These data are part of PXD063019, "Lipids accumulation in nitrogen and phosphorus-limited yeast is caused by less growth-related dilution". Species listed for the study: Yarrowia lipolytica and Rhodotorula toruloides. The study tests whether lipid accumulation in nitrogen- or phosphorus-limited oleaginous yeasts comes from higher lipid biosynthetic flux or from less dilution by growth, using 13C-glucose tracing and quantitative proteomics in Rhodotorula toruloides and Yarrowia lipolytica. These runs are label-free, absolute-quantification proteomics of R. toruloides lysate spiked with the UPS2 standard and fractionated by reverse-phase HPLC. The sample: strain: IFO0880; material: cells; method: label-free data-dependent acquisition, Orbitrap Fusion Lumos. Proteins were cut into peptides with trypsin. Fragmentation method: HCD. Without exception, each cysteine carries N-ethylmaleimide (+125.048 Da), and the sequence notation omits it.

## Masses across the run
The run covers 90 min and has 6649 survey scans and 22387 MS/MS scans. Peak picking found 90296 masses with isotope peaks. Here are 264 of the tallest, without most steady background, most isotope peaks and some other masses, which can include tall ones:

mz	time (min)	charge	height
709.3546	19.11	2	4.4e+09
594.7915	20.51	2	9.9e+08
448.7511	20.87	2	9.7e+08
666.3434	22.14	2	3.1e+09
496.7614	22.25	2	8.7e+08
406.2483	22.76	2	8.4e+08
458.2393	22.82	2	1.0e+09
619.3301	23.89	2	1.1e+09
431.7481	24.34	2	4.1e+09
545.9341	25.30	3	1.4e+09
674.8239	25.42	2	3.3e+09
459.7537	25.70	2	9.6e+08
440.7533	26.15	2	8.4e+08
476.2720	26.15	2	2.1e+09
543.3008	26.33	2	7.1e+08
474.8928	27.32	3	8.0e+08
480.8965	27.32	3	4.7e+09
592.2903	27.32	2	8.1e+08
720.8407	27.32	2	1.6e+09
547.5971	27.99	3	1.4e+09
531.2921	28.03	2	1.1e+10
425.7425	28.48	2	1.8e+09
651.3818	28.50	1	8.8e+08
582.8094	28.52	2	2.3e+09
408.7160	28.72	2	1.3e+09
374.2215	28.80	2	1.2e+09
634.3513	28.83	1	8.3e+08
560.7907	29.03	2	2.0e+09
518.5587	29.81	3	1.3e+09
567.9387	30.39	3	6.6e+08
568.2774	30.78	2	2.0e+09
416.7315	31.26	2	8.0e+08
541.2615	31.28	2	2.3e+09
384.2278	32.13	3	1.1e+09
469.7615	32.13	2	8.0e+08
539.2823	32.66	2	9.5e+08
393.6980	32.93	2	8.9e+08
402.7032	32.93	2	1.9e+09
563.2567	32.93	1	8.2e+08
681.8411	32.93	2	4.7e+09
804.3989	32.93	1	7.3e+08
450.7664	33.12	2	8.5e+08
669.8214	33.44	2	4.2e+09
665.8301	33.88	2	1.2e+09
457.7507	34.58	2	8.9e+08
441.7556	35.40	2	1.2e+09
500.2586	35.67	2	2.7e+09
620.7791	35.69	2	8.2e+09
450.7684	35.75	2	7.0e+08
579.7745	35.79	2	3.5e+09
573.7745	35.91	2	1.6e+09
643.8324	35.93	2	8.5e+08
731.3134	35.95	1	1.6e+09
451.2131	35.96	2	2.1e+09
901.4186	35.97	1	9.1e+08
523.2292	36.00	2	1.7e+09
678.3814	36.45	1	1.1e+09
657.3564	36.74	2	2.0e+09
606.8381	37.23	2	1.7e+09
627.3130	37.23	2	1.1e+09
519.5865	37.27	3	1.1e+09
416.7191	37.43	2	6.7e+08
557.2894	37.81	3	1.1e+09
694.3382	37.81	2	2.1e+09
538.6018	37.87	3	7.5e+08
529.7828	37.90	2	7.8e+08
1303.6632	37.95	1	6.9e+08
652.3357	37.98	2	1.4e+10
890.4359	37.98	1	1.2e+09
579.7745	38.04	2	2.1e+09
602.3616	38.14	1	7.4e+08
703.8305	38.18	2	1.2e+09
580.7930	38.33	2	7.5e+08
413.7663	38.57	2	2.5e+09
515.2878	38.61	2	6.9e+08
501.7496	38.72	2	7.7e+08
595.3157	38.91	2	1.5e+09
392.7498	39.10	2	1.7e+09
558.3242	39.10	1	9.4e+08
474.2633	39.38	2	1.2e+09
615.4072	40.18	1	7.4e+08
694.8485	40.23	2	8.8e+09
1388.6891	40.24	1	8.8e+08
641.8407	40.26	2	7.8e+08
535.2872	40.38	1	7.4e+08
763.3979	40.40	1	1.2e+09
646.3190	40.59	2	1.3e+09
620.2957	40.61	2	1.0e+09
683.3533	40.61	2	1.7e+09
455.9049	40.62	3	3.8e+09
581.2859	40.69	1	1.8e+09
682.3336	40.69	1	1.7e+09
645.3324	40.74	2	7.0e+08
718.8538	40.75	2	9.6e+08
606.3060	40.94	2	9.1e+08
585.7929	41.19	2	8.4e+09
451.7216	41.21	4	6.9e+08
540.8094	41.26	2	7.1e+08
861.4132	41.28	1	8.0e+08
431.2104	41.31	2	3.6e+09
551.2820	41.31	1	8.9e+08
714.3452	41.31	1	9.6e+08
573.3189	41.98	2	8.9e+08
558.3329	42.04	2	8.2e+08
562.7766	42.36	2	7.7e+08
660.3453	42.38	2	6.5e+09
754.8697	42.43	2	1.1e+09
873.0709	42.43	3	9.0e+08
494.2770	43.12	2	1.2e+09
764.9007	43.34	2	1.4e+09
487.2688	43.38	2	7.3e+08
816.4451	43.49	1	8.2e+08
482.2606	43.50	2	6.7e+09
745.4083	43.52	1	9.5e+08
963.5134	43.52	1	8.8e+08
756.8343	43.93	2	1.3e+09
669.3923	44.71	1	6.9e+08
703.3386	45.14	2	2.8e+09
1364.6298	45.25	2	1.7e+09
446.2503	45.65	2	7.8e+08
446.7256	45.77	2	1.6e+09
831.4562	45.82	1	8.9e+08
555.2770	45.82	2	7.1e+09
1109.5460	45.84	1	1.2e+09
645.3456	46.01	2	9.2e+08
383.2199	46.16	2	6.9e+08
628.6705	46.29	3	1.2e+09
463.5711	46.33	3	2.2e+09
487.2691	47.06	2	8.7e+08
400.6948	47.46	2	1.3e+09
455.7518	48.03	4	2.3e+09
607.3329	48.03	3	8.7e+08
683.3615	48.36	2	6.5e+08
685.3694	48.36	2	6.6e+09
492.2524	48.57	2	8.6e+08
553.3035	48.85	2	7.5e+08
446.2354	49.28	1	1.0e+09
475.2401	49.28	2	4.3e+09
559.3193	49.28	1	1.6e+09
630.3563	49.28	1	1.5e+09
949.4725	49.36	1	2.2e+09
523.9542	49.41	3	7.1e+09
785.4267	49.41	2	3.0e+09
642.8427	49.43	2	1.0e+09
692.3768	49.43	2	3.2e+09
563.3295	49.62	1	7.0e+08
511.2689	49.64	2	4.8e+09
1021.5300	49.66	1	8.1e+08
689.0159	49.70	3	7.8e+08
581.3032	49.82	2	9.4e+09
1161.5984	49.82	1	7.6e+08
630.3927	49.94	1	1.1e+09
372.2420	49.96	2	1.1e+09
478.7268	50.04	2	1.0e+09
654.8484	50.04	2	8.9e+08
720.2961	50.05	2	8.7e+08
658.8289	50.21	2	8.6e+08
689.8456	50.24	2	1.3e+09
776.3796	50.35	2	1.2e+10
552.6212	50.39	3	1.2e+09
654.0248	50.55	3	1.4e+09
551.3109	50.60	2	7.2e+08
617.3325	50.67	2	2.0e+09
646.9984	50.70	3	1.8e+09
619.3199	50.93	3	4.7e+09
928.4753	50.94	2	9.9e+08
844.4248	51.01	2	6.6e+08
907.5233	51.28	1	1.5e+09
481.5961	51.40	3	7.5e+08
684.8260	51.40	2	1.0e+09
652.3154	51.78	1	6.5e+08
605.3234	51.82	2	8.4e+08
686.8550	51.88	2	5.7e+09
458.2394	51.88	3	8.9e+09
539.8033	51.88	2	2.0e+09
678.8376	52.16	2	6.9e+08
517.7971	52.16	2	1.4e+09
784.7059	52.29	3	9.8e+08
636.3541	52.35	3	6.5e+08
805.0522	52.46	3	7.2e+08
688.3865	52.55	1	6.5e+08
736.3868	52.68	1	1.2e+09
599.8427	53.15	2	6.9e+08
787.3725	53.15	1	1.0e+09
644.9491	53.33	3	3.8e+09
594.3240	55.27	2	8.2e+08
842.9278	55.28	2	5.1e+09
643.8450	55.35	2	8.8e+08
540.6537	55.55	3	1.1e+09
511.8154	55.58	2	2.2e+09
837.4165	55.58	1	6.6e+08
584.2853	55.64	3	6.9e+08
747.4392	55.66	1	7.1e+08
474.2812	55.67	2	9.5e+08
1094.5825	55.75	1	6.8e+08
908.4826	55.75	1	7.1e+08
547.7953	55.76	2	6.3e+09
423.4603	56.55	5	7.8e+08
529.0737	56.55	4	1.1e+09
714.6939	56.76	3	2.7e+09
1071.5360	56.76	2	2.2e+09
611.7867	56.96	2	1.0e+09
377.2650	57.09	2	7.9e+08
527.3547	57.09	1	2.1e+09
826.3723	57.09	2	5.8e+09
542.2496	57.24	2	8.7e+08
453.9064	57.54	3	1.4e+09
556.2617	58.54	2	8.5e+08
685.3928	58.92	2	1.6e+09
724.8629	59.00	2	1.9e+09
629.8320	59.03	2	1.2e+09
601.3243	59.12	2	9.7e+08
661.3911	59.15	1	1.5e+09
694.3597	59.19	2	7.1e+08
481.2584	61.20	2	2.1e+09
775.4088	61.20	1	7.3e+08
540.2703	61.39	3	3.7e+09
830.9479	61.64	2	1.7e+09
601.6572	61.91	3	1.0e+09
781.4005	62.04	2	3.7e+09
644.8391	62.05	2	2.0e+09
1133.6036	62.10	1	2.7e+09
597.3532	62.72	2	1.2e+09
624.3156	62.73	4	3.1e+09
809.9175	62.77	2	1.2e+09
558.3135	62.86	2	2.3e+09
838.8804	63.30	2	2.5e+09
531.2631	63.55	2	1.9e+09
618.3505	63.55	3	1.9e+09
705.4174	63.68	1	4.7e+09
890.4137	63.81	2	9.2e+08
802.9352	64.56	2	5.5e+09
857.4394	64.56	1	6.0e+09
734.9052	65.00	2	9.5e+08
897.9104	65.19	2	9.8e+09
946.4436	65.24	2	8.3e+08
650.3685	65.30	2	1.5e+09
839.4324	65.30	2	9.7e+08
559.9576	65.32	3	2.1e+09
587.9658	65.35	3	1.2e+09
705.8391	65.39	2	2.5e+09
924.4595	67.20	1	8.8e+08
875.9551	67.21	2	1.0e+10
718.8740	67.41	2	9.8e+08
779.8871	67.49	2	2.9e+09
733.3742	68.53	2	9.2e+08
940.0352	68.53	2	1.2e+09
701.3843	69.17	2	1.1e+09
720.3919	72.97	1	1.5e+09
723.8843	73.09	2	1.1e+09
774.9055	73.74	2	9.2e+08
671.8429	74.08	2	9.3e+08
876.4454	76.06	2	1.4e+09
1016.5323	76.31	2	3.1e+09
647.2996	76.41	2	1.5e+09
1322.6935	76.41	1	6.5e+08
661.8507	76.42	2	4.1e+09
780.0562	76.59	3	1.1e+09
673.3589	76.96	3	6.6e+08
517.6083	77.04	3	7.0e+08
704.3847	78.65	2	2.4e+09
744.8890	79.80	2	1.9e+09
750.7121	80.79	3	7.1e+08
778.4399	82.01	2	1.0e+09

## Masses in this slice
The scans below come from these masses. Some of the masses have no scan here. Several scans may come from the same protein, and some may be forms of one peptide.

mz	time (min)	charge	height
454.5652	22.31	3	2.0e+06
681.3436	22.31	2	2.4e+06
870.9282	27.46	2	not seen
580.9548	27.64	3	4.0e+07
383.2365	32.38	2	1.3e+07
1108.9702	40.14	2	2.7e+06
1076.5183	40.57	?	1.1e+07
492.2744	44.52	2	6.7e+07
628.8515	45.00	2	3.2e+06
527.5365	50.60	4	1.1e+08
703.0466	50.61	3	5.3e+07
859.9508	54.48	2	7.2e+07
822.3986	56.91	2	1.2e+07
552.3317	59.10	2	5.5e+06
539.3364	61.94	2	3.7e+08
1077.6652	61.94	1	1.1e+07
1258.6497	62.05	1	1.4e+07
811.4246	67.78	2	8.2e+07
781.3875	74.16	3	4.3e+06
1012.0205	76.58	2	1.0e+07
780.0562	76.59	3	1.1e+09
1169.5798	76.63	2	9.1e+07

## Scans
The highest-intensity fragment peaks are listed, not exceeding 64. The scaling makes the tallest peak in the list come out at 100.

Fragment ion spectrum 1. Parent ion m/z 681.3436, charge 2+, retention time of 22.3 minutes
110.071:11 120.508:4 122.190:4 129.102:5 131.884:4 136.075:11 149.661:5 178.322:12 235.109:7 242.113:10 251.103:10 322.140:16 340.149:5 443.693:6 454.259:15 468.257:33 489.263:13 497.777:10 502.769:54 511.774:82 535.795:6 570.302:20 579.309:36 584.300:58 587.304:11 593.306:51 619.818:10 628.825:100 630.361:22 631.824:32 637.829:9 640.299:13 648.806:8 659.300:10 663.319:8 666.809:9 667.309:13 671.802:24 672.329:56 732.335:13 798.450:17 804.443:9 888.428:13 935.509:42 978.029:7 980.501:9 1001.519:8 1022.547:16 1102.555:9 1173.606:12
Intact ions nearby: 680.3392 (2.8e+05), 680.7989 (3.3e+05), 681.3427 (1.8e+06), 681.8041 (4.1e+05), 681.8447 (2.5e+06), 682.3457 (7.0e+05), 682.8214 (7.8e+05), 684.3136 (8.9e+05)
Annotation: 110.071 immonium H, 136.075 immonium Y, 235.109 internal YA, 242.113 b3-18, 251.103 internal SY, 322.140 y3-18, 340.149 y3, 468.257 b9(2+), 502.769 b10-18(2+), 511.774 b10(2+), 584.300 b11-18(2+), 587.304 y11(2+), 593.306 b11(2+), 619.818 b12-18(2+), 628.825 b12(2+), 630.361 b6, 637.829 y12(2+), 732.335 y7, 798.450 b8, 888.428 y8, 935.509 b9, 1001.519 y9, 1022.547 b10, 1173.606 y11
Sequence: STATLRPAHSYAS
P(correct): 99%
Other candidates: none close

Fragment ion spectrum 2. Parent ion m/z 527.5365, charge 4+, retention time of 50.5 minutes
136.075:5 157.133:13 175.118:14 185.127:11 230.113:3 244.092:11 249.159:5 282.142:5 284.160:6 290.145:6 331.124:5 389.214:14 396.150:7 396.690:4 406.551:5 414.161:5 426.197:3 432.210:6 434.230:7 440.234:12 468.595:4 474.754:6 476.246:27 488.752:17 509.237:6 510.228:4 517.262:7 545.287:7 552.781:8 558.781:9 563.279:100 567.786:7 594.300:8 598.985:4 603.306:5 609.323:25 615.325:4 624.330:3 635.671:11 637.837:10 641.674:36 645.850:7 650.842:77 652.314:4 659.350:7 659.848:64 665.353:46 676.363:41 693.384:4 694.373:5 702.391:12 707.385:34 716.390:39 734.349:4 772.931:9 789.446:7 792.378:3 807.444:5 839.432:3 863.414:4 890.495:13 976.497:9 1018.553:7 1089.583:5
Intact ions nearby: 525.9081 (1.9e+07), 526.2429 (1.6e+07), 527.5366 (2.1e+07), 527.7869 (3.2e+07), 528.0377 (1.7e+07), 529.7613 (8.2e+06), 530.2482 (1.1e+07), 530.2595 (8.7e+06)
Annotation: 157.133 a2, 175.118 y1, 185.127 b2, 230.113 y4-17(2+), 282.142 y5(2+), 290.145 y2, 331.124 internal QSD, 389.214 y3, 406.551 b11(3+), 440.234 b12(3+), 476.246 y4, 488.752 b9(2+), 563.279 y5, 598.985 y16(3+), 609.323 b11(2+), 641.674 y17(3+), 650.842 b12-18(2+), 659.848 b12(2+), 665.353 y18(3+), 676.363 y6, 707.385 b13-18(2+), 716.390 b13(2+), 772.931 b14(2+), 789.446 y7, 807.444 b15-18(2+), 839.432 b8, 890.495 y8, 976.497 b9, 1018.553 y9, 1089.583 b10
Sequence: LAQSDRPAHIQTLISSVDR
P(correct): 99%
Other candidates: none close

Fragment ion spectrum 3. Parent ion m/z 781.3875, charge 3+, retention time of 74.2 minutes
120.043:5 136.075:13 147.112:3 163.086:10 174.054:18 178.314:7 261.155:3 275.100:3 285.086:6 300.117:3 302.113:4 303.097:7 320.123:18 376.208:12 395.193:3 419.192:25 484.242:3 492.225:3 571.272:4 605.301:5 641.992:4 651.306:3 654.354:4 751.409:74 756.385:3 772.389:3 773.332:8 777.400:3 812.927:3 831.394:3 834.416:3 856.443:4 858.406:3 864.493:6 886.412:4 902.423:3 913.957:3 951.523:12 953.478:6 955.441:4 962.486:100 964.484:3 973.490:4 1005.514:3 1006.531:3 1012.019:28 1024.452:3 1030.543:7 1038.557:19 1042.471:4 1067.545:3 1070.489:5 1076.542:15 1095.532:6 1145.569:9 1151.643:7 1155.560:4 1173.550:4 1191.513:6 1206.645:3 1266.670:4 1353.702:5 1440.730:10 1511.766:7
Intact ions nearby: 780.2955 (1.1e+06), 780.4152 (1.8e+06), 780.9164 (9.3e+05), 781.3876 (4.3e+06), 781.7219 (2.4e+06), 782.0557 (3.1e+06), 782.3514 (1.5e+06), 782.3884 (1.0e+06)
Annotation: 147.112 y1, 163.086 a1, 300.117 internal PDS, 302.113 b2-18, 320.123 b2, 376.208 y7(2+), 419.192 b3, 484.242 internal PDSLA, 571.272 internal PDSLAS, 605.301 internal PGAEHL, 641.992 y19(3+), 654.354 y6, 751.409 y7, 756.385 y15(2+), 812.927 y16(2+), 831.394 b7, 856.443 y17(2+), 864.493 y8, 902.423 b8, 913.957 y18(2+), 951.523 y9, 953.478 y19-18(2+), 962.486 y19(2+), 1012.019 y20(2+), 1038.557 y10, 1067.545 y21-18(2+), 1076.542 y21(2+), 1151.643 y11, 1191.513 b11, 1266.670 y12, 1353.702 y13, 1440.730 y14, 1511.766 y15
Sequence: W[Trp->Kynurenin]EVPDSLASSDLSSLPGAEHLK
P(correct): 90%
Other candidates: none close

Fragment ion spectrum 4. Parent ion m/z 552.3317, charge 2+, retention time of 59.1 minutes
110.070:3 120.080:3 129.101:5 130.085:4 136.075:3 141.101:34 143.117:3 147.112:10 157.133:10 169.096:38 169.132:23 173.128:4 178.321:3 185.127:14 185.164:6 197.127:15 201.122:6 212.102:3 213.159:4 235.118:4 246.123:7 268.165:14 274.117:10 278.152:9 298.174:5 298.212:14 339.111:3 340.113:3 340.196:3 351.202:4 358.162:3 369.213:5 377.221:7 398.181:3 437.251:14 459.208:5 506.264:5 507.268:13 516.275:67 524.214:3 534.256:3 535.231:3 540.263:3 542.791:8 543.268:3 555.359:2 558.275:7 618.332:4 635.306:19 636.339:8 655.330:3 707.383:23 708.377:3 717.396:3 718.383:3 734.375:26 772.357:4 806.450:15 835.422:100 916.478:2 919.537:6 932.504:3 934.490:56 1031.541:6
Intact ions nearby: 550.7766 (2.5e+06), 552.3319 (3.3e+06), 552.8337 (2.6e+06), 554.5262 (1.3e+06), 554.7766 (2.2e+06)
Annotation: 110.070 immonium H, 157.133 a2, 185.127 b2, 298.212 b3, 340.196 y3, 437.251 y4, 636.339 y6, 707.383 y7, 806.450 y8, 919.537 y9
Sequence: ALLVAAQPHLA
P(correct): 99%
Other candidates: none close

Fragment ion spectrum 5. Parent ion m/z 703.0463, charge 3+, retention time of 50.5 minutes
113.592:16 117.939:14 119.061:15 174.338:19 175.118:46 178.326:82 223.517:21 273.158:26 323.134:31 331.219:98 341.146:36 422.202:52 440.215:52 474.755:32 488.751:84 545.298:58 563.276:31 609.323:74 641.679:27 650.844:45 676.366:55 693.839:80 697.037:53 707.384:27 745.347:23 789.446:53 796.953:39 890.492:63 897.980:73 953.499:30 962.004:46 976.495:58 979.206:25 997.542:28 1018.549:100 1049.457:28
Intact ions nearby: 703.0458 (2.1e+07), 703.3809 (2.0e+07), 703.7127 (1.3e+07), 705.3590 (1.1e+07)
The same neutral mass as scan 2, in a different charge state and at about the same time. The peaks in common include that scan's b9(2+), b11(2+), y1, y5, y6, y7, y8 and y9.
Annotation: 175.118 y1, 488.751 b9(2+), 545.298 b10(2+), 563.276 y5, 609.323 b11(2+), 650.844 b12-18(2+), 676.366 y6, 697.037 p-18(3+), 707.384 b13-18(2+), 789.446 y7, 796.953 y14(2+), 890.492 y8, 897.980 y16(2+), 953.499 y17-17(2+), 962.004 y17(2+), 976.495 b9, 997.542 y18(2+), 1018.549 y9
Sequence: LAQSDRPAHIQTLISSVDR
P(correct): 99%
Other candidates: none close

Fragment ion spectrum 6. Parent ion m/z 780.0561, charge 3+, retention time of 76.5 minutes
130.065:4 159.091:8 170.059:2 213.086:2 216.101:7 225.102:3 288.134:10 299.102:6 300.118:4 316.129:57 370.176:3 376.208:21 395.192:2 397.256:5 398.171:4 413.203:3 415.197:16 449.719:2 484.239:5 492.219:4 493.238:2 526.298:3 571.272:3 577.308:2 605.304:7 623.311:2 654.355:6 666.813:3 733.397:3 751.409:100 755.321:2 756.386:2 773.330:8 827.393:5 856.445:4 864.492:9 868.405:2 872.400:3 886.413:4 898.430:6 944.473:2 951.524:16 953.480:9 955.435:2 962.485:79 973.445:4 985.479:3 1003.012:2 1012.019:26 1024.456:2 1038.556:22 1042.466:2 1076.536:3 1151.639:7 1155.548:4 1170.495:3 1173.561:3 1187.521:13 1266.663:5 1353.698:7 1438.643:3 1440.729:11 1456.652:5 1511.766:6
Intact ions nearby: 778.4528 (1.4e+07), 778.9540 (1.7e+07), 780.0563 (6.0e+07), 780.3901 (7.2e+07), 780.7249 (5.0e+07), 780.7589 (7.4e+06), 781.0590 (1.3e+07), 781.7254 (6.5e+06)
Relative to scan 3, this peptide measures about 3.99 Da lighter. The peaks in common include scan 3's y13, y14, y15, y15(2+), y17(2+), y19(2+), y20(2+) and y21(2+). Shifted by that mass: that scan's b2 to 316.129, b3 to 415.197, b7 to 827.393, b8 to 898.430, b11 to 1187.521.
Annotation: 159.091 immonium W, 213.086 internal PD, 288.134 a2, 300.118 internal PDS, 316.129 b2, 376.208 y7(2+), 397.256 y3, 413.203 internal PDSL, 415.197 b3, 484.239 internal PDSLA, 492.219 internal PGAEH, 526.298 y4, 571.272 internal PDSLAS, 605.304 internal PGAEHL, 654.355 y6, 733.397 y7-18, 751.409 y7, 756.386 y15(2+), 827.393 b7, 856.445 y17(2+), 864.492 y8, 898.430 b8, 951.524 y9, 953.480 y19-18(2+), 962.485 y19(2+), 1003.012 y20-18(2+), 1012.019 y20(2+), 1038.556 y10, 1076.536 y21(2+), 1151.639 y11, 1187.521 b11, 1266.663 y12, 1353.698 y13, 1440.729 y14, 1456.652 b14-18, 1511.766 y15
Sequence: WEVPDSLASSDLSSLPGAEHLK
P(correct): 99%
Other candidates: none close

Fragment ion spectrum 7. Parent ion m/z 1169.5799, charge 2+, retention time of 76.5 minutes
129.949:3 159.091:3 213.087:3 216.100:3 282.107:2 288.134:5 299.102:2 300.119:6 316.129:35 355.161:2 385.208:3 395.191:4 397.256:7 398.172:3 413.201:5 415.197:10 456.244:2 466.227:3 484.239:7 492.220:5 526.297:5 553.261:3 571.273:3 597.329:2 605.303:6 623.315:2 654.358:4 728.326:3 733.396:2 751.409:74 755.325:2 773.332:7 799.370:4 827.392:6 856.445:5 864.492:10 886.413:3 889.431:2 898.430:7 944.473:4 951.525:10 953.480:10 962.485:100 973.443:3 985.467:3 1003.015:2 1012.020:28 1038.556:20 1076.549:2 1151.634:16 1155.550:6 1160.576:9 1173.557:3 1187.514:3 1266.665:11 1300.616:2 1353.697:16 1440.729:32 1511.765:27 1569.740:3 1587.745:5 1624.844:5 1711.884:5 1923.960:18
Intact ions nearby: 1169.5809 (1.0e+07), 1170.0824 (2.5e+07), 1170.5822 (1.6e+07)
The same neutral mass as scan 6, in a different charge state and at about the same time. The peaks in common include scan 6's y12, y13, y14, y15, y17(2+), y19(2+), y20(2+) and y21(2+).
Annotation: 159.091 immonium W, 213.087 internal PD, 282.107 internal PDS-18, 288.134 a2, 300.119 internal PDS, 316.129 b2, 355.161 internal PGAE, 385.208 internal SSLP, 397.256 y3, 413.201 internal PDSL, 415.197 b3, 484.239 internal PDSLA, 492.220 internal PGAEH, 526.297 y4, 571.273 internal PDSLAS, 597.329 y5, 605.303 internal PGAEHL, 654.358 y6, 733.396 y7-18, 751.409 y7, 827.392 b7, 856.445 y17(2+), 864.492 y8, 898.430 b8, 951.525 y9, 953.480 y19-18(2+), 962.485 y19(2+), 985.467 b9, 1003.015 y20-18(2+), 1012.020 y20(2+), 1038.556 y10, 1076.549 y21(2+), 1151.634 y11, 1160.576 p-18(2+), 1187.514 b11, 1266.665 y12, 1353.697 y13, 1440.729 y14, 1511.765 y15, 1569.740 b15-18, 1587.745 b15, 1624.844 y16, 1711.884 y17, 1923.960 y19
Sequence: WEVPDSLASSDLSSLPGAEHLK
P(correct): 99%
Other candidates: none close

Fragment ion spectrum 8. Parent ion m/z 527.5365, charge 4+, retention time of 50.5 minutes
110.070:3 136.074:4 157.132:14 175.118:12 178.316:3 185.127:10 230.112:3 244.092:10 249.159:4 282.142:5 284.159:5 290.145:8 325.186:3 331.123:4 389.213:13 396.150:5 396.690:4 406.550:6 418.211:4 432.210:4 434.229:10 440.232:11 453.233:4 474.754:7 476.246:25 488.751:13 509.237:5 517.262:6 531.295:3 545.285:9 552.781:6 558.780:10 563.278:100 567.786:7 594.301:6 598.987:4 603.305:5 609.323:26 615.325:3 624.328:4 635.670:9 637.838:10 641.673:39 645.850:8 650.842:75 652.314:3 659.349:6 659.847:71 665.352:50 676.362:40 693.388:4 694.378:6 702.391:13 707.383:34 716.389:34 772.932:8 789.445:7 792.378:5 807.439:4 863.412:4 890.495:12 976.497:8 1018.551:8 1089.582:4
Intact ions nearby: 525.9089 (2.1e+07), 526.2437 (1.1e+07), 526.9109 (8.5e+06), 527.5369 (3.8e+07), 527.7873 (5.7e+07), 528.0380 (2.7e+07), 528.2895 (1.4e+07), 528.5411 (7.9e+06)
Same precursor as scan 2 and at about the same time. The peaks in common include scan 2's y5(2+), y6, y7, y8, y9, y16(3+), y17(3+) and y18(3+).
Annotation: 110.070 immonium H, 157.132 a2, 175.118 y1, 185.127 b2, 230.112 y4-17(2+), 282.142 y5(2+), 290.145 y2, 331.123 internal QSD, 389.213 y3, 406.550 b11(3+), 440.232 b12(3+), 476.246 y4, 488.751 b9(2+), 563.278 y5, 598.987 y16(3+), 609.323 b11(2+), 641.673 y17(3+), 650.842 b12-18(2+), 659.847 b12(2+), 665.352 y18(3+), 676.362 y6, 707.383 b13-18(2+), 716.389 b13(2+), 772.932 b14(2+), 789.445 y7, 807.439 b15-18(2+), 890.495 y8, 976.497 b9, 1018.551 y9, 1089.582 b10
Sequence: LAQSDRPAHIQTLISSVDR
P(correct): 99%
Other candidates: none close

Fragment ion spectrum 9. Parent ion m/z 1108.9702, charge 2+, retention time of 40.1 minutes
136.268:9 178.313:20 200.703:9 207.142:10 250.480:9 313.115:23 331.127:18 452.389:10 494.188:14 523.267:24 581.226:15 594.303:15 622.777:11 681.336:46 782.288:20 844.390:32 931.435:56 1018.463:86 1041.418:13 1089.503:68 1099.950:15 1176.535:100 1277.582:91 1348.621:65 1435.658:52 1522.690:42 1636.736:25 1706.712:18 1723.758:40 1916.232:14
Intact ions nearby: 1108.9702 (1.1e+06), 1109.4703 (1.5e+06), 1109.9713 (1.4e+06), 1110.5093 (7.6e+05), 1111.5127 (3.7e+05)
Annotation: 313.115 b3-18, 331.127 b3, 494.188 b4, 523.267 y4, 581.226 b5, 594.303 y5, 681.336 y6, 782.288 b7, 844.390 y7, 931.435 y8, 1018.463 y9, 1041.418 b10, 1089.503 y10, 1176.535 y11, 1277.582 y12, 1348.621 y13, 1435.658 y14, 1522.690 y15, 1636.736 y16, 1706.712 y17-17, 1723.758 y17
Sequence: DSQYSNSSATSASSYSANSFR
P(correct): 99%
Other candidates: none close

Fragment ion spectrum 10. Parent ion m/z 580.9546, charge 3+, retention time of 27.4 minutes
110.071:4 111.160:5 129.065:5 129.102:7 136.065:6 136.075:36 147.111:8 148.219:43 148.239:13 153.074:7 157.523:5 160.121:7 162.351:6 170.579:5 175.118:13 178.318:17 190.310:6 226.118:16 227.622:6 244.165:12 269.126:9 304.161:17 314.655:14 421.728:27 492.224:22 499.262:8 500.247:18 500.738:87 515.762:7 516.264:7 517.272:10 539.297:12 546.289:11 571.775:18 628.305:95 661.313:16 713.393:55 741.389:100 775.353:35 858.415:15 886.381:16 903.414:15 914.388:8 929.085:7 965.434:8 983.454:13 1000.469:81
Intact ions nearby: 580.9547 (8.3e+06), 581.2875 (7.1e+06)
Annotation: 129.102 y1-18, 147.111 y1, 226.118 internal PQ, 244.165 y2, 269.126 b2-17, 314.655 b5(2+), 492.224 y9-17(2+), 499.262 internal RDVQ, 500.247 b4, 500.738 y9(2+), 546.289 y5, 628.305 b5, 661.313 y6, 713.393 a6, 741.389 b6, 775.353 y7, 886.381 y8-17, 903.414 y8, 1000.469 y9
Sequence: ERDVQLPQNDSNTPK
P(correct): 99%
Other candidates: none close

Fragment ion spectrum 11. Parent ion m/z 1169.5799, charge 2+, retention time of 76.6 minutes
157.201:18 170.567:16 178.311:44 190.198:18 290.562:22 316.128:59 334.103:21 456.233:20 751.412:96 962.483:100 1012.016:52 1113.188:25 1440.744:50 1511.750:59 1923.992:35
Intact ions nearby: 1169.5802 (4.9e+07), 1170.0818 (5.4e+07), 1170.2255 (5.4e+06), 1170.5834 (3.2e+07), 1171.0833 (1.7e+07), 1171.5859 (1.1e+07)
The same precursor as scan 7 and at about the same time. Shared peaks include that scan's b2, y7, y14, y15, y19, y19(2+) and y20(2+).
Annotation: 316.128 b2, 751.412 y7, 962.483 y19(2+), 1012.016 y20(2+), 1440.744 y14, 1511.750 y15, 1923.992 y19
Sequence: WEVPDSLASSDLSSLPGAEHLK
P(correct): 60%
Other candidates: none close

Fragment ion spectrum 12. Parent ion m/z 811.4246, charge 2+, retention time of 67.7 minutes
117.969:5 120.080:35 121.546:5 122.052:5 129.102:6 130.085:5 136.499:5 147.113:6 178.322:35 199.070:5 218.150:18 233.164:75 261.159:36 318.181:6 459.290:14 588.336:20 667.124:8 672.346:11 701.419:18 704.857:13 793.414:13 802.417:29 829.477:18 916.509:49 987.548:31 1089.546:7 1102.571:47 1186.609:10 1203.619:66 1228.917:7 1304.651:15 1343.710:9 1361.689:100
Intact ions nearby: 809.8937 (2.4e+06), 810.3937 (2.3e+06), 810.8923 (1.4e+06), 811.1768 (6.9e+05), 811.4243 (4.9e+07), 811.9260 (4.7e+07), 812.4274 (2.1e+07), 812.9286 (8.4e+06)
Annotation: 120.080 immonium F, 129.102 y1-18, 130.085 y1-17, 147.113 y1, 218.150 y2, 233.164 a2, 261.159 b2, 318.181 b3, 459.290 y4, 588.336 y5, 672.346 y13-18(2+), 701.419 y6, 802.417 p-18(2+), 829.477 y7, 916.509 y8, 987.548 y9, 1102.571 y10, 1203.619 y11, 1361.689 y13
Sequence: FLGTTDASQLEQLAK
P(correct): 99%
Other candidates: none close

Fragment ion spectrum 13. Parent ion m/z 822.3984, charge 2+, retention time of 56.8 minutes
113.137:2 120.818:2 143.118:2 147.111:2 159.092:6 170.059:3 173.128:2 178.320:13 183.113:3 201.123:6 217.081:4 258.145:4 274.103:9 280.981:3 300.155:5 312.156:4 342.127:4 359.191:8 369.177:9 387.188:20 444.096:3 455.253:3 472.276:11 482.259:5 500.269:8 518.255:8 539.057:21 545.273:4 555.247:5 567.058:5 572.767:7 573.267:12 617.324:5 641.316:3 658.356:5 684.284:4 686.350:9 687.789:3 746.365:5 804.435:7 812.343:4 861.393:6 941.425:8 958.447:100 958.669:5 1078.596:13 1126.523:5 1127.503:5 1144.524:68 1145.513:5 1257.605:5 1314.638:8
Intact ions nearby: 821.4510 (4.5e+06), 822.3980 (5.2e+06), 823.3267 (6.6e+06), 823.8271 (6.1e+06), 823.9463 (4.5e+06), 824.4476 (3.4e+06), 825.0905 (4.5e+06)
Annotation: 147.111 y1, 159.092 immonium W, 173.128 a2, 183.113 b2-18, 201.123 b2, 217.081 internal SE, 258.145 y2-17, 274.103 internal SEG, 300.155 internal EGI, 312.156 b3-18, 342.127 internal PDE, 359.191 a4, 369.177 b4-18, 387.188 b4, 472.276 a5, 482.259 b5-18, 500.269 b5, 518.255 y4, 572.767 y9(2+), 617.324 y5, 658.356 a6, 684.284 internal PDEVNE, 686.350 b6, 746.365 y6, 861.393 y7, 941.425 y8-17, 958.447 y8, 1127.503 y9-17, 1144.524 y9, 1257.605 y10, 1314.638 y11
Sequence: ISEGIWPDEVNEQK
P(correct): 99%
Other candidates: none close

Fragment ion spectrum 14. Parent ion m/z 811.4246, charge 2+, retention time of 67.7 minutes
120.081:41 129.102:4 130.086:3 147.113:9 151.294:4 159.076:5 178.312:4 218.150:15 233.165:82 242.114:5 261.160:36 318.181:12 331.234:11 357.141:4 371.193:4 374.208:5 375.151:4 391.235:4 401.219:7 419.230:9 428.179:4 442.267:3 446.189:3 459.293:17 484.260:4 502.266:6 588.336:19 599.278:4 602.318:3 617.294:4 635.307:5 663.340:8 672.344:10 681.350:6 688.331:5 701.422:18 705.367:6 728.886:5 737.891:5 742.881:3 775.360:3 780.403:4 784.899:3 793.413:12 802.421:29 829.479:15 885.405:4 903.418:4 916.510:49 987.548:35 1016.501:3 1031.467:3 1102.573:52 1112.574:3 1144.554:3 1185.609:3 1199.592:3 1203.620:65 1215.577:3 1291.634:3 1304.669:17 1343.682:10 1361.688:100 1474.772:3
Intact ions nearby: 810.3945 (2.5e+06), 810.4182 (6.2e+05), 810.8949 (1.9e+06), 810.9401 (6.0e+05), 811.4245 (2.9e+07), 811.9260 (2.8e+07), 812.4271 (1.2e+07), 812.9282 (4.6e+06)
Same precursor as scan 12 and at about the same time. The peaks in common include that scan's y5, y6, y7, y8, y9, y10, y11 and y13.
Annotation: 120.081 immonium F, 129.102 y1-18, 130.086 y1-17, 147.113 y1, 159.076 internal GT, 218.150 y2, 233.165 a2, 261.160 b2, 318.181 b3, 331.234 y3, 371.193 internal QLE, 375.151 internal GTTD, 391.235 a4, 401.219 b4-18, 419.230 b4, 442.267 y4-17, 459.293 y4, 502.266 b5-18, 588.336 y5, 602.318 y11(2+), 617.294 b6-18, 635.307 b6, 672.344 y13-18(2+), 681.350 y13(2+), 688.331 b7-18, 701.422 y6, 728.886 y14-18(2+), 737.891 y14(2+), 775.360 b8-18, 802.421 p-18(2+), 829.479 y7, 903.418 b9-18, 916.510 y8, 987.548 y9, 1016.501 b10-18, 1102.573 y10, 1185.609 y11-18, 1203.620 y11, 1304.669 y12, 1343.682 y13-18, 1361.688 y13, 1474.772 y14
Sequence: FLGTTDASQLEQLAK
P(correct): 99%
Other candidates: none close

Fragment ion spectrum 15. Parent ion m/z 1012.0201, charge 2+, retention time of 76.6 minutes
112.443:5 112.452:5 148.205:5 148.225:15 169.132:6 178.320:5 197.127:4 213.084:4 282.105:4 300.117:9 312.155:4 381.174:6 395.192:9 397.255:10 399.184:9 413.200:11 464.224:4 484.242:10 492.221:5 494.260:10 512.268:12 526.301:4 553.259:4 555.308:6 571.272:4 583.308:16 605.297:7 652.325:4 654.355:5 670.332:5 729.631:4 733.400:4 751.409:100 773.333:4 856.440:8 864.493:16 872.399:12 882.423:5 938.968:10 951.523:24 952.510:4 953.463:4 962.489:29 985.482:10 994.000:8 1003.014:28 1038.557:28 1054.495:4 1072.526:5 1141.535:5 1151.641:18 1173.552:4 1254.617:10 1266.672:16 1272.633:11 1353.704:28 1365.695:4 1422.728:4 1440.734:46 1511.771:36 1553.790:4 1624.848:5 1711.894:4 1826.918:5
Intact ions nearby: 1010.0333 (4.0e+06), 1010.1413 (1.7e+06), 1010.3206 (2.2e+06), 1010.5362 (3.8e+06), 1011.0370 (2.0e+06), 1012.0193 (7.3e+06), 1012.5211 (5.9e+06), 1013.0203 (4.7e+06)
Against scan 7, the neutral mass is about 315.12 Da lighter. Shared peaks include scan 7's y12, y13, y14, y15, y16, y17, y17(2+) and y19(2+). Moved by the same mass: that scan's b7 to 512.268 (b5 here), b8 to 583.308 (b6 here), b9 to 670.332 (b7 here), b11 to 872.399 (b9 here), b15 to 1272.633 (b13 here).
Annotation: 169.132 a2, 197.127 b2, 300.117 internal PDS, 312.155 b3, 381.174 b4-18, 397.255 y3, 399.184 b4, 413.200 internal PDSL, 484.242 internal PDSLA, 492.221 internal PGAEH, 494.260 b5-18, 512.268 b5, 526.301 y4, 571.272 internal PDSLAS, 583.308 b6, 652.325 b7-18, 654.355 y6, 670.332 b7, 733.400 y7-18, 751.409 y7, 856.440 y17(2+), 864.493 y8, 872.399 b9, 882.423 b18(2+), 938.968 b19(2+), 951.523 y9, 962.489 y19(2+), 985.482 b10, 1003.014 p-18(2+), 1038.557 y10, 1054.495 b11-18, 1072.526 b11, 1141.535 b12-18, 1151.641 y11, 1254.617 b13-18, 1266.672 y12, 1272.633 b13, 1353.704 y13, 1422.728 y14-18, 1440.734 y14, 1511.771 y15, 1624.848 y16, 1711.894 y17, 1826.918 y18
Sequence: VPDSLASSDLSSLPGAEHLK
P(correct): 99%
Other candidates: none close

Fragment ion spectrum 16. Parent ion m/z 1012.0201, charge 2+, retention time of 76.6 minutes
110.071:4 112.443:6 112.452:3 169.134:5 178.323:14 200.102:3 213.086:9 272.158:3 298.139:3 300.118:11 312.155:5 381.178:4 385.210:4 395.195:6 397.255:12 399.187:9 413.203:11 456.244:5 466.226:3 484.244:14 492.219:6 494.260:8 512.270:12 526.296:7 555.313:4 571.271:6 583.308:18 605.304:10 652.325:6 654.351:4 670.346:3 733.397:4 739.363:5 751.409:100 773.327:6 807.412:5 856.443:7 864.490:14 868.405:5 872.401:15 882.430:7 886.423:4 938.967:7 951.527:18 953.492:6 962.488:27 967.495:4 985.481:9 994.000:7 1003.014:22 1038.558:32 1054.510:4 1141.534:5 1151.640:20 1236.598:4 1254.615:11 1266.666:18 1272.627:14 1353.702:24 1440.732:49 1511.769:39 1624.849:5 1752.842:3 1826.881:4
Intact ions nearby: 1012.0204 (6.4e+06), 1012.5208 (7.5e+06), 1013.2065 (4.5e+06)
Same precursor as scan 15 and at about the same time. The peaks in common include that scan's y11, y12, y13, y14, y15, y16, y17(2+) and y19(2+).
Annotation: 110.071 immonium H, 169.134 a2, 213.086 internal PD, 272.158 internal SLA, 300.118 internal PDS, 312.155 b3, 381.178 b4-18, 385.210 internal SSLP, 397.255 y3, 399.187 b4, 413.203 internal PDSL, 492.219 internal PGAEH, 494.260 b5-18, 512.270 b5, 526.296 y4, 555.313 a6, 571.271 internal PDSLAS, 583.308 b6, 605.304 internal PGAEHL, 652.325 b7-18, 654.351 y6, 670.346 b7, 733.397 y7-18, 739.363 b8-18, 751.409 y7, 856.443 y17(2+), 864.490 y8, 872.401 b9, 882.430 b18(2+), 938.967 b19(2+), 951.527 y9, 962.488 y19(2+), 985.481 b10, 1003.014 p-18(2+), 1038.558 y10, 1054.510 b11-18, 1141.534 b12-18, 1151.640 y11, 1254.615 b13-18, 1266.666 y12, 1272.627 b13, 1353.702 y13, 1440.732 y14, 1511.769 y15, 1624.849 y16
Sequence: VPDSLASSDLSSLPGAEHLK
P(correct): 99%
Other candidates: none close

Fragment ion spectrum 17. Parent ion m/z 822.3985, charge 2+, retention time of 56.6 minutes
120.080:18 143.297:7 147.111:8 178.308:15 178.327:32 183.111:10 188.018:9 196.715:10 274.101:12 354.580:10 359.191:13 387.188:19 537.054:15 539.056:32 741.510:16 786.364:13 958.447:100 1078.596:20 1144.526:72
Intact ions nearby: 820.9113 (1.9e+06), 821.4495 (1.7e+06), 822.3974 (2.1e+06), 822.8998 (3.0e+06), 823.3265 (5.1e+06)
Same precursor as scan 13 and at about the same time. The peaks in common include scan 13's b4, y1, y8 and y9.
Annotation: 147.111 y1, 183.111 b2-18, 274.101 internal SEG, 359.191 a4, 387.188 b4, 958.447 y8, 1144.526 y9
Sequence: ISEGIWPDEVNEQK
P(correct): 90%
Other candidates: none close

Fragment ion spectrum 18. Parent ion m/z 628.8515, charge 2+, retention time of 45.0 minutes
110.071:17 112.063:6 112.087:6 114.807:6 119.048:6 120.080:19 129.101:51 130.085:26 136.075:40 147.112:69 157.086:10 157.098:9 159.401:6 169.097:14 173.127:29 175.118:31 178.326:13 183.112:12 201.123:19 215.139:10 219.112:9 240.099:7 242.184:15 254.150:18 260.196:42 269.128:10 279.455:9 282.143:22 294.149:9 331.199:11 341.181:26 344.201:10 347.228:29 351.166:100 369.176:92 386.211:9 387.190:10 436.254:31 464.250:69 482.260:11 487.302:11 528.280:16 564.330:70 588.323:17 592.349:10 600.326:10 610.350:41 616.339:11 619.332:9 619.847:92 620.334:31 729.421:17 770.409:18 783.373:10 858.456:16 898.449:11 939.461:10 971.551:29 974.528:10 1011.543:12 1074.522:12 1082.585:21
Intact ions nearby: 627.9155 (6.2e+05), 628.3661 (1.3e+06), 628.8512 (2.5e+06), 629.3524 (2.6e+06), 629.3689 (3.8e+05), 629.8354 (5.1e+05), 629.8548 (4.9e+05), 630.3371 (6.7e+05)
Annotation: 112.087 immonium R-17, 175.118 y1, 269.128 b2-17, 487.302 y4, 528.280 b4, 564.330 y9(2+), 616.339 y5, 619.847 p-18(2+), 620.334 p-17(2+), 729.421 y6, 770.409 b6, 858.456 y7, 898.449 b7, 971.551 y8, 1011.543 b8, 1082.585 b9
Sequence: ERIEIEQLAR
P(correct): 99%
Other candidates: none close

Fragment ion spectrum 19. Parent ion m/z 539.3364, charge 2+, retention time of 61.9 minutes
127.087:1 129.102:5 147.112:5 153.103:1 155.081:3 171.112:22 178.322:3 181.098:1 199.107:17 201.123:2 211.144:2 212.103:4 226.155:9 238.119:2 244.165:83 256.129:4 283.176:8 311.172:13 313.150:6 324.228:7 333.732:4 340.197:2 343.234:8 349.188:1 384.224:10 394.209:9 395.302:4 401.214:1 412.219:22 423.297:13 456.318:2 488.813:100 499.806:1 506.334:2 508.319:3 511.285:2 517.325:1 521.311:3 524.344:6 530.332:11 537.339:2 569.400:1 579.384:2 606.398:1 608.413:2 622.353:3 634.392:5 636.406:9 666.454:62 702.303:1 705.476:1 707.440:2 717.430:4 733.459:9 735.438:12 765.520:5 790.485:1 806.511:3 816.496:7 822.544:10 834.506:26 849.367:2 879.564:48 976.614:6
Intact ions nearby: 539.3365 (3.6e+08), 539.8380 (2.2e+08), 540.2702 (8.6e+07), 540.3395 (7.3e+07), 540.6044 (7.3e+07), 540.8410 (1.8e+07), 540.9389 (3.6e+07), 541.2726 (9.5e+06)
Annotation: 127.087 internal PG-28, 129.102 y1-18, 147.112 y1, 155.081 internal PG, 171.112 a2, 181.098 b2-18, 199.107 b2, 211.144 internal PL, 212.103 internal PGG, 226.155 y2-18, 238.119 b3-18, 244.165 y2, 256.129 b3, 311.172 internal PGGV, 313.150 b4, 324.228 internal PLL, 333.732 y6(2+), 343.234 y3, 384.224 a5, 394.209 b5-18, 412.219 b5, 423.297 internal VPLL, 456.318 y4, 488.813 y10(2+), 521.311 internal PGGVPL, 530.332 p-18(2+), 569.400 y5, 622.353 b7, 666.454 y6, 707.440 a8, 717.430 b8-18, 735.438 b8, 765.520 y7, 806.511 a9, 816.496 b9-18, 822.544 y8, 834.506 b9, 879.564 y9, 976.614 y10
Sequence: TPGGVPLLVPK
P(correct): 99%
Other candidates: none close

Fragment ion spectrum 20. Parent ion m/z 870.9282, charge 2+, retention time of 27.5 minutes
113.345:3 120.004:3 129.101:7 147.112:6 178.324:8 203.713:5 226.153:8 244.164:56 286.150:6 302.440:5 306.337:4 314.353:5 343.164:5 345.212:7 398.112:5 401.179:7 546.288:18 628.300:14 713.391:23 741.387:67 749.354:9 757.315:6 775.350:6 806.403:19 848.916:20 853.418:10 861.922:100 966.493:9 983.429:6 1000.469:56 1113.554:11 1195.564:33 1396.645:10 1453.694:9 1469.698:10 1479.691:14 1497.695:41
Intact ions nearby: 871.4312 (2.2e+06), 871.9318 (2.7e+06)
Same neutral mass as scan 10, at another charge and at about the same time. Shared peaks include that scan's b5, b6, y1, y2, y5, y7 and y9.
Annotation: 129.101 y1-18, 147.112 y1, 226.153 y2-18, 244.164 y2, 286.150 b2, 345.212 y3, 401.179 b3, 546.288 y5, 628.300 b5, 713.391 a6, 741.387 b6, 749.354 b13(2+), 775.350 y7, 806.403 y14(2+), 861.922 p-18(2+), 966.493 b8, 983.429 y9-17, 1000.469 y9, 1113.554 y10, 1195.564 b10, 1396.645 b12, 1469.698 a13, 1479.691 b13-18, 1497.695 b13
Sequence: ERDVQLPQNDSNTPK
P(correct): 99%
Other candidates: none close

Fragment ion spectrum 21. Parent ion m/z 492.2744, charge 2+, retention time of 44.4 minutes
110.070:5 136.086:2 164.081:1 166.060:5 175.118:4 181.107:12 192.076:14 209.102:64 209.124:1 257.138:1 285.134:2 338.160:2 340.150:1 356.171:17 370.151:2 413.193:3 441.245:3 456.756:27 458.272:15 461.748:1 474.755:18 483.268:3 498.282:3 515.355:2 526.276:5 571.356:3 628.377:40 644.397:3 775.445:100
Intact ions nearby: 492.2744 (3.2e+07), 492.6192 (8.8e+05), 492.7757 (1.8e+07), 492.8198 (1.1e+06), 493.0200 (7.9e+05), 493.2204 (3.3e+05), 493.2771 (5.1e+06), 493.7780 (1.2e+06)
Annotation: 110.070 immonium H, 175.118 y1, 181.107 a2, 209.102 b2, 257.138 internal HF-28, 285.134 internal HF, 338.160 b3-18, 356.171 b3, 413.193 b4, 441.245 y4-17, 456.756 y8(2+), 458.272 y4, 483.268 p-18(2+), 498.282 a5, 526.276 b5, 571.356 y5, 628.377 y6, 775.445 y7
Sequence: AHFGLPSVR
P(correct): 99%
Other candidates: none close

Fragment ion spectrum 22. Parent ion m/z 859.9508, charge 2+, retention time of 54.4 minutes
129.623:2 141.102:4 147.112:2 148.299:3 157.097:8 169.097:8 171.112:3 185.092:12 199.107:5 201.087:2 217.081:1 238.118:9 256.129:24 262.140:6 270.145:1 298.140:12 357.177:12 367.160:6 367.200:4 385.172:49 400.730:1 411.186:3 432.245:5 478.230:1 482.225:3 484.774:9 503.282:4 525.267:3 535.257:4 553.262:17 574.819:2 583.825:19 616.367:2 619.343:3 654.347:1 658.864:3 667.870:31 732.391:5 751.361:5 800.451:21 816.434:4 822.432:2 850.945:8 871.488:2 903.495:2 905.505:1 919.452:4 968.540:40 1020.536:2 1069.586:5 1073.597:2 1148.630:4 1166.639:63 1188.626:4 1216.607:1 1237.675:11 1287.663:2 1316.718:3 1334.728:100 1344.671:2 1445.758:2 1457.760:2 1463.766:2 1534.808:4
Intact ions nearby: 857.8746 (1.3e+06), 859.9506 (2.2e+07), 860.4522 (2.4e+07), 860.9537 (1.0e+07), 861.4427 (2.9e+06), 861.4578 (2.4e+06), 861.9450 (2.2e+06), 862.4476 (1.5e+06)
Annotation: no ion series assigned
Sequence: no reliable match

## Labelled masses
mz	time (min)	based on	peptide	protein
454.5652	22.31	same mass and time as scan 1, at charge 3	STATLRPAHSYAS	Uncharacterized protein (A0A0K3CBS5)
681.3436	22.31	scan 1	STATLRPAHSYAS	Uncharacterized protein (A0A0K3CBS5)
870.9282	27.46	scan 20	ERDVQLPQNDSNTPK	Eukaryotic translation initiation factor 3 subunit K (A0A0K3CV10)
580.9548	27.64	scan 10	ERDVQLPQNDSNTPK	Eukaryotic translation initiation factor 3 subunit K (A0A0K3CV10)
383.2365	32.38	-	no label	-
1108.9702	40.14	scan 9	DSQYSNSSATSASSYSANSFR	Uncharacterized protein (A0A0K3CBS5)
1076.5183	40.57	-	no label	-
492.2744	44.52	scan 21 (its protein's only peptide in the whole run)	AHFGLPSVR	RHTO0S01e05116g1_1 (A0A061ADQ5) (rests on one peptide)
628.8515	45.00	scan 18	ERIEIEQLAR	Eukaryotic translation initiation factor 3 subunit K (A0A0K3CV10)
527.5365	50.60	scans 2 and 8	LAQSDRPAHIQTLISSVDR	Eukaryotic translation initiation factor 3 subunit K (A0A0K3CV10)
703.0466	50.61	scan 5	LAQSDRPAHIQTLISSVDR	Eukaryotic translation initiation factor 3 subunit K (A0A0K3CV10)
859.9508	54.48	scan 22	no label	-
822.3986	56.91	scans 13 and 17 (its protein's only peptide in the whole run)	ISEGIWPDEVNEQK	Dolichyl-diphosphooligosaccharide--protein glycosyltransferase subunit STT3 (A0A511KB34) (rests on one peptide)
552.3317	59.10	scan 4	ALLVAAQPHLA	ATP synthase mitochondrial F1 complex assembly factor 2 (A0A2T0A6U4)
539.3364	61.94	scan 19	TPGGVPLLVPK	ATP synthase mitochondrial F1 complex assembly factor 2 (A0A2T0A6U4)
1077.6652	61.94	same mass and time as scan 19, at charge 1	TPGGVPLLVPK	ATP synthase mitochondrial F1 complex assembly factor 2 (A0A2T0A6U4)
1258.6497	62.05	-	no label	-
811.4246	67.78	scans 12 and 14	FLGTTDASQLEQLAK	Eukaryotic translation initiation factor 3 subunit K (A0A0K3CV10)
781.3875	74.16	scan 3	W[Trp->Kynurenin]EVPDSLASSDLSSLPGAEHLK	Peptidyl-prolyl cis-trans isomerase (A0A2T0A3R7)
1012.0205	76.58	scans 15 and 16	VPDSLASSDLSSLPGAEHLK	Peptidyl-prolyl cis-trans isomerase (A0A2T0A3R7)
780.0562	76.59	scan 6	WEVPDSLASSDLSSLPGAEHLK	Peptidyl-prolyl cis-trans isomerase (A0A2T0A3R7)
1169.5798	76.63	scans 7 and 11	WEVPDSLASSDLSSLPGAEHLK	Peptidyl-prolyl cis-trans isomerase (A0A2T0A3R7)

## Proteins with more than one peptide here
- Scans 1 and 9: 2 peptides of Uncharacterized protein (FGENESH: predicted gene_3.630, A0A0K3CBS5). These scans cover residues 145-157 and 342-362 of its 536 residues.
- Scans 2, 5, 8, 10, 12, 14, 18 and 20: 4 peptides of Eukaryotic translation initiation factor 3 subunit K (FGENESH: predicted gene_16.28, A0A0K3CV10). These scans cover residues 2-20, 212-226, 234-248 and 254-263 of its 270 residues.
- Scans 3, 6, 7, 15 and 16: 2 peptides of Peptidyl-prolyl cis-trans isomerase (AAT19DRAFT_16575, A0A2T0A3R7). These scans cover residues 31-52 of its 184 residues. Scan 11 may belong here too.
- Scans 4 and 19: 2 peptides of ATP synthase mitochondrial F1 complex assembly factor 2 (AAT19DRAFT_15287, A0A2T0A6U4). These scans cover residues 72-82 and 272-282 of its 282 residues.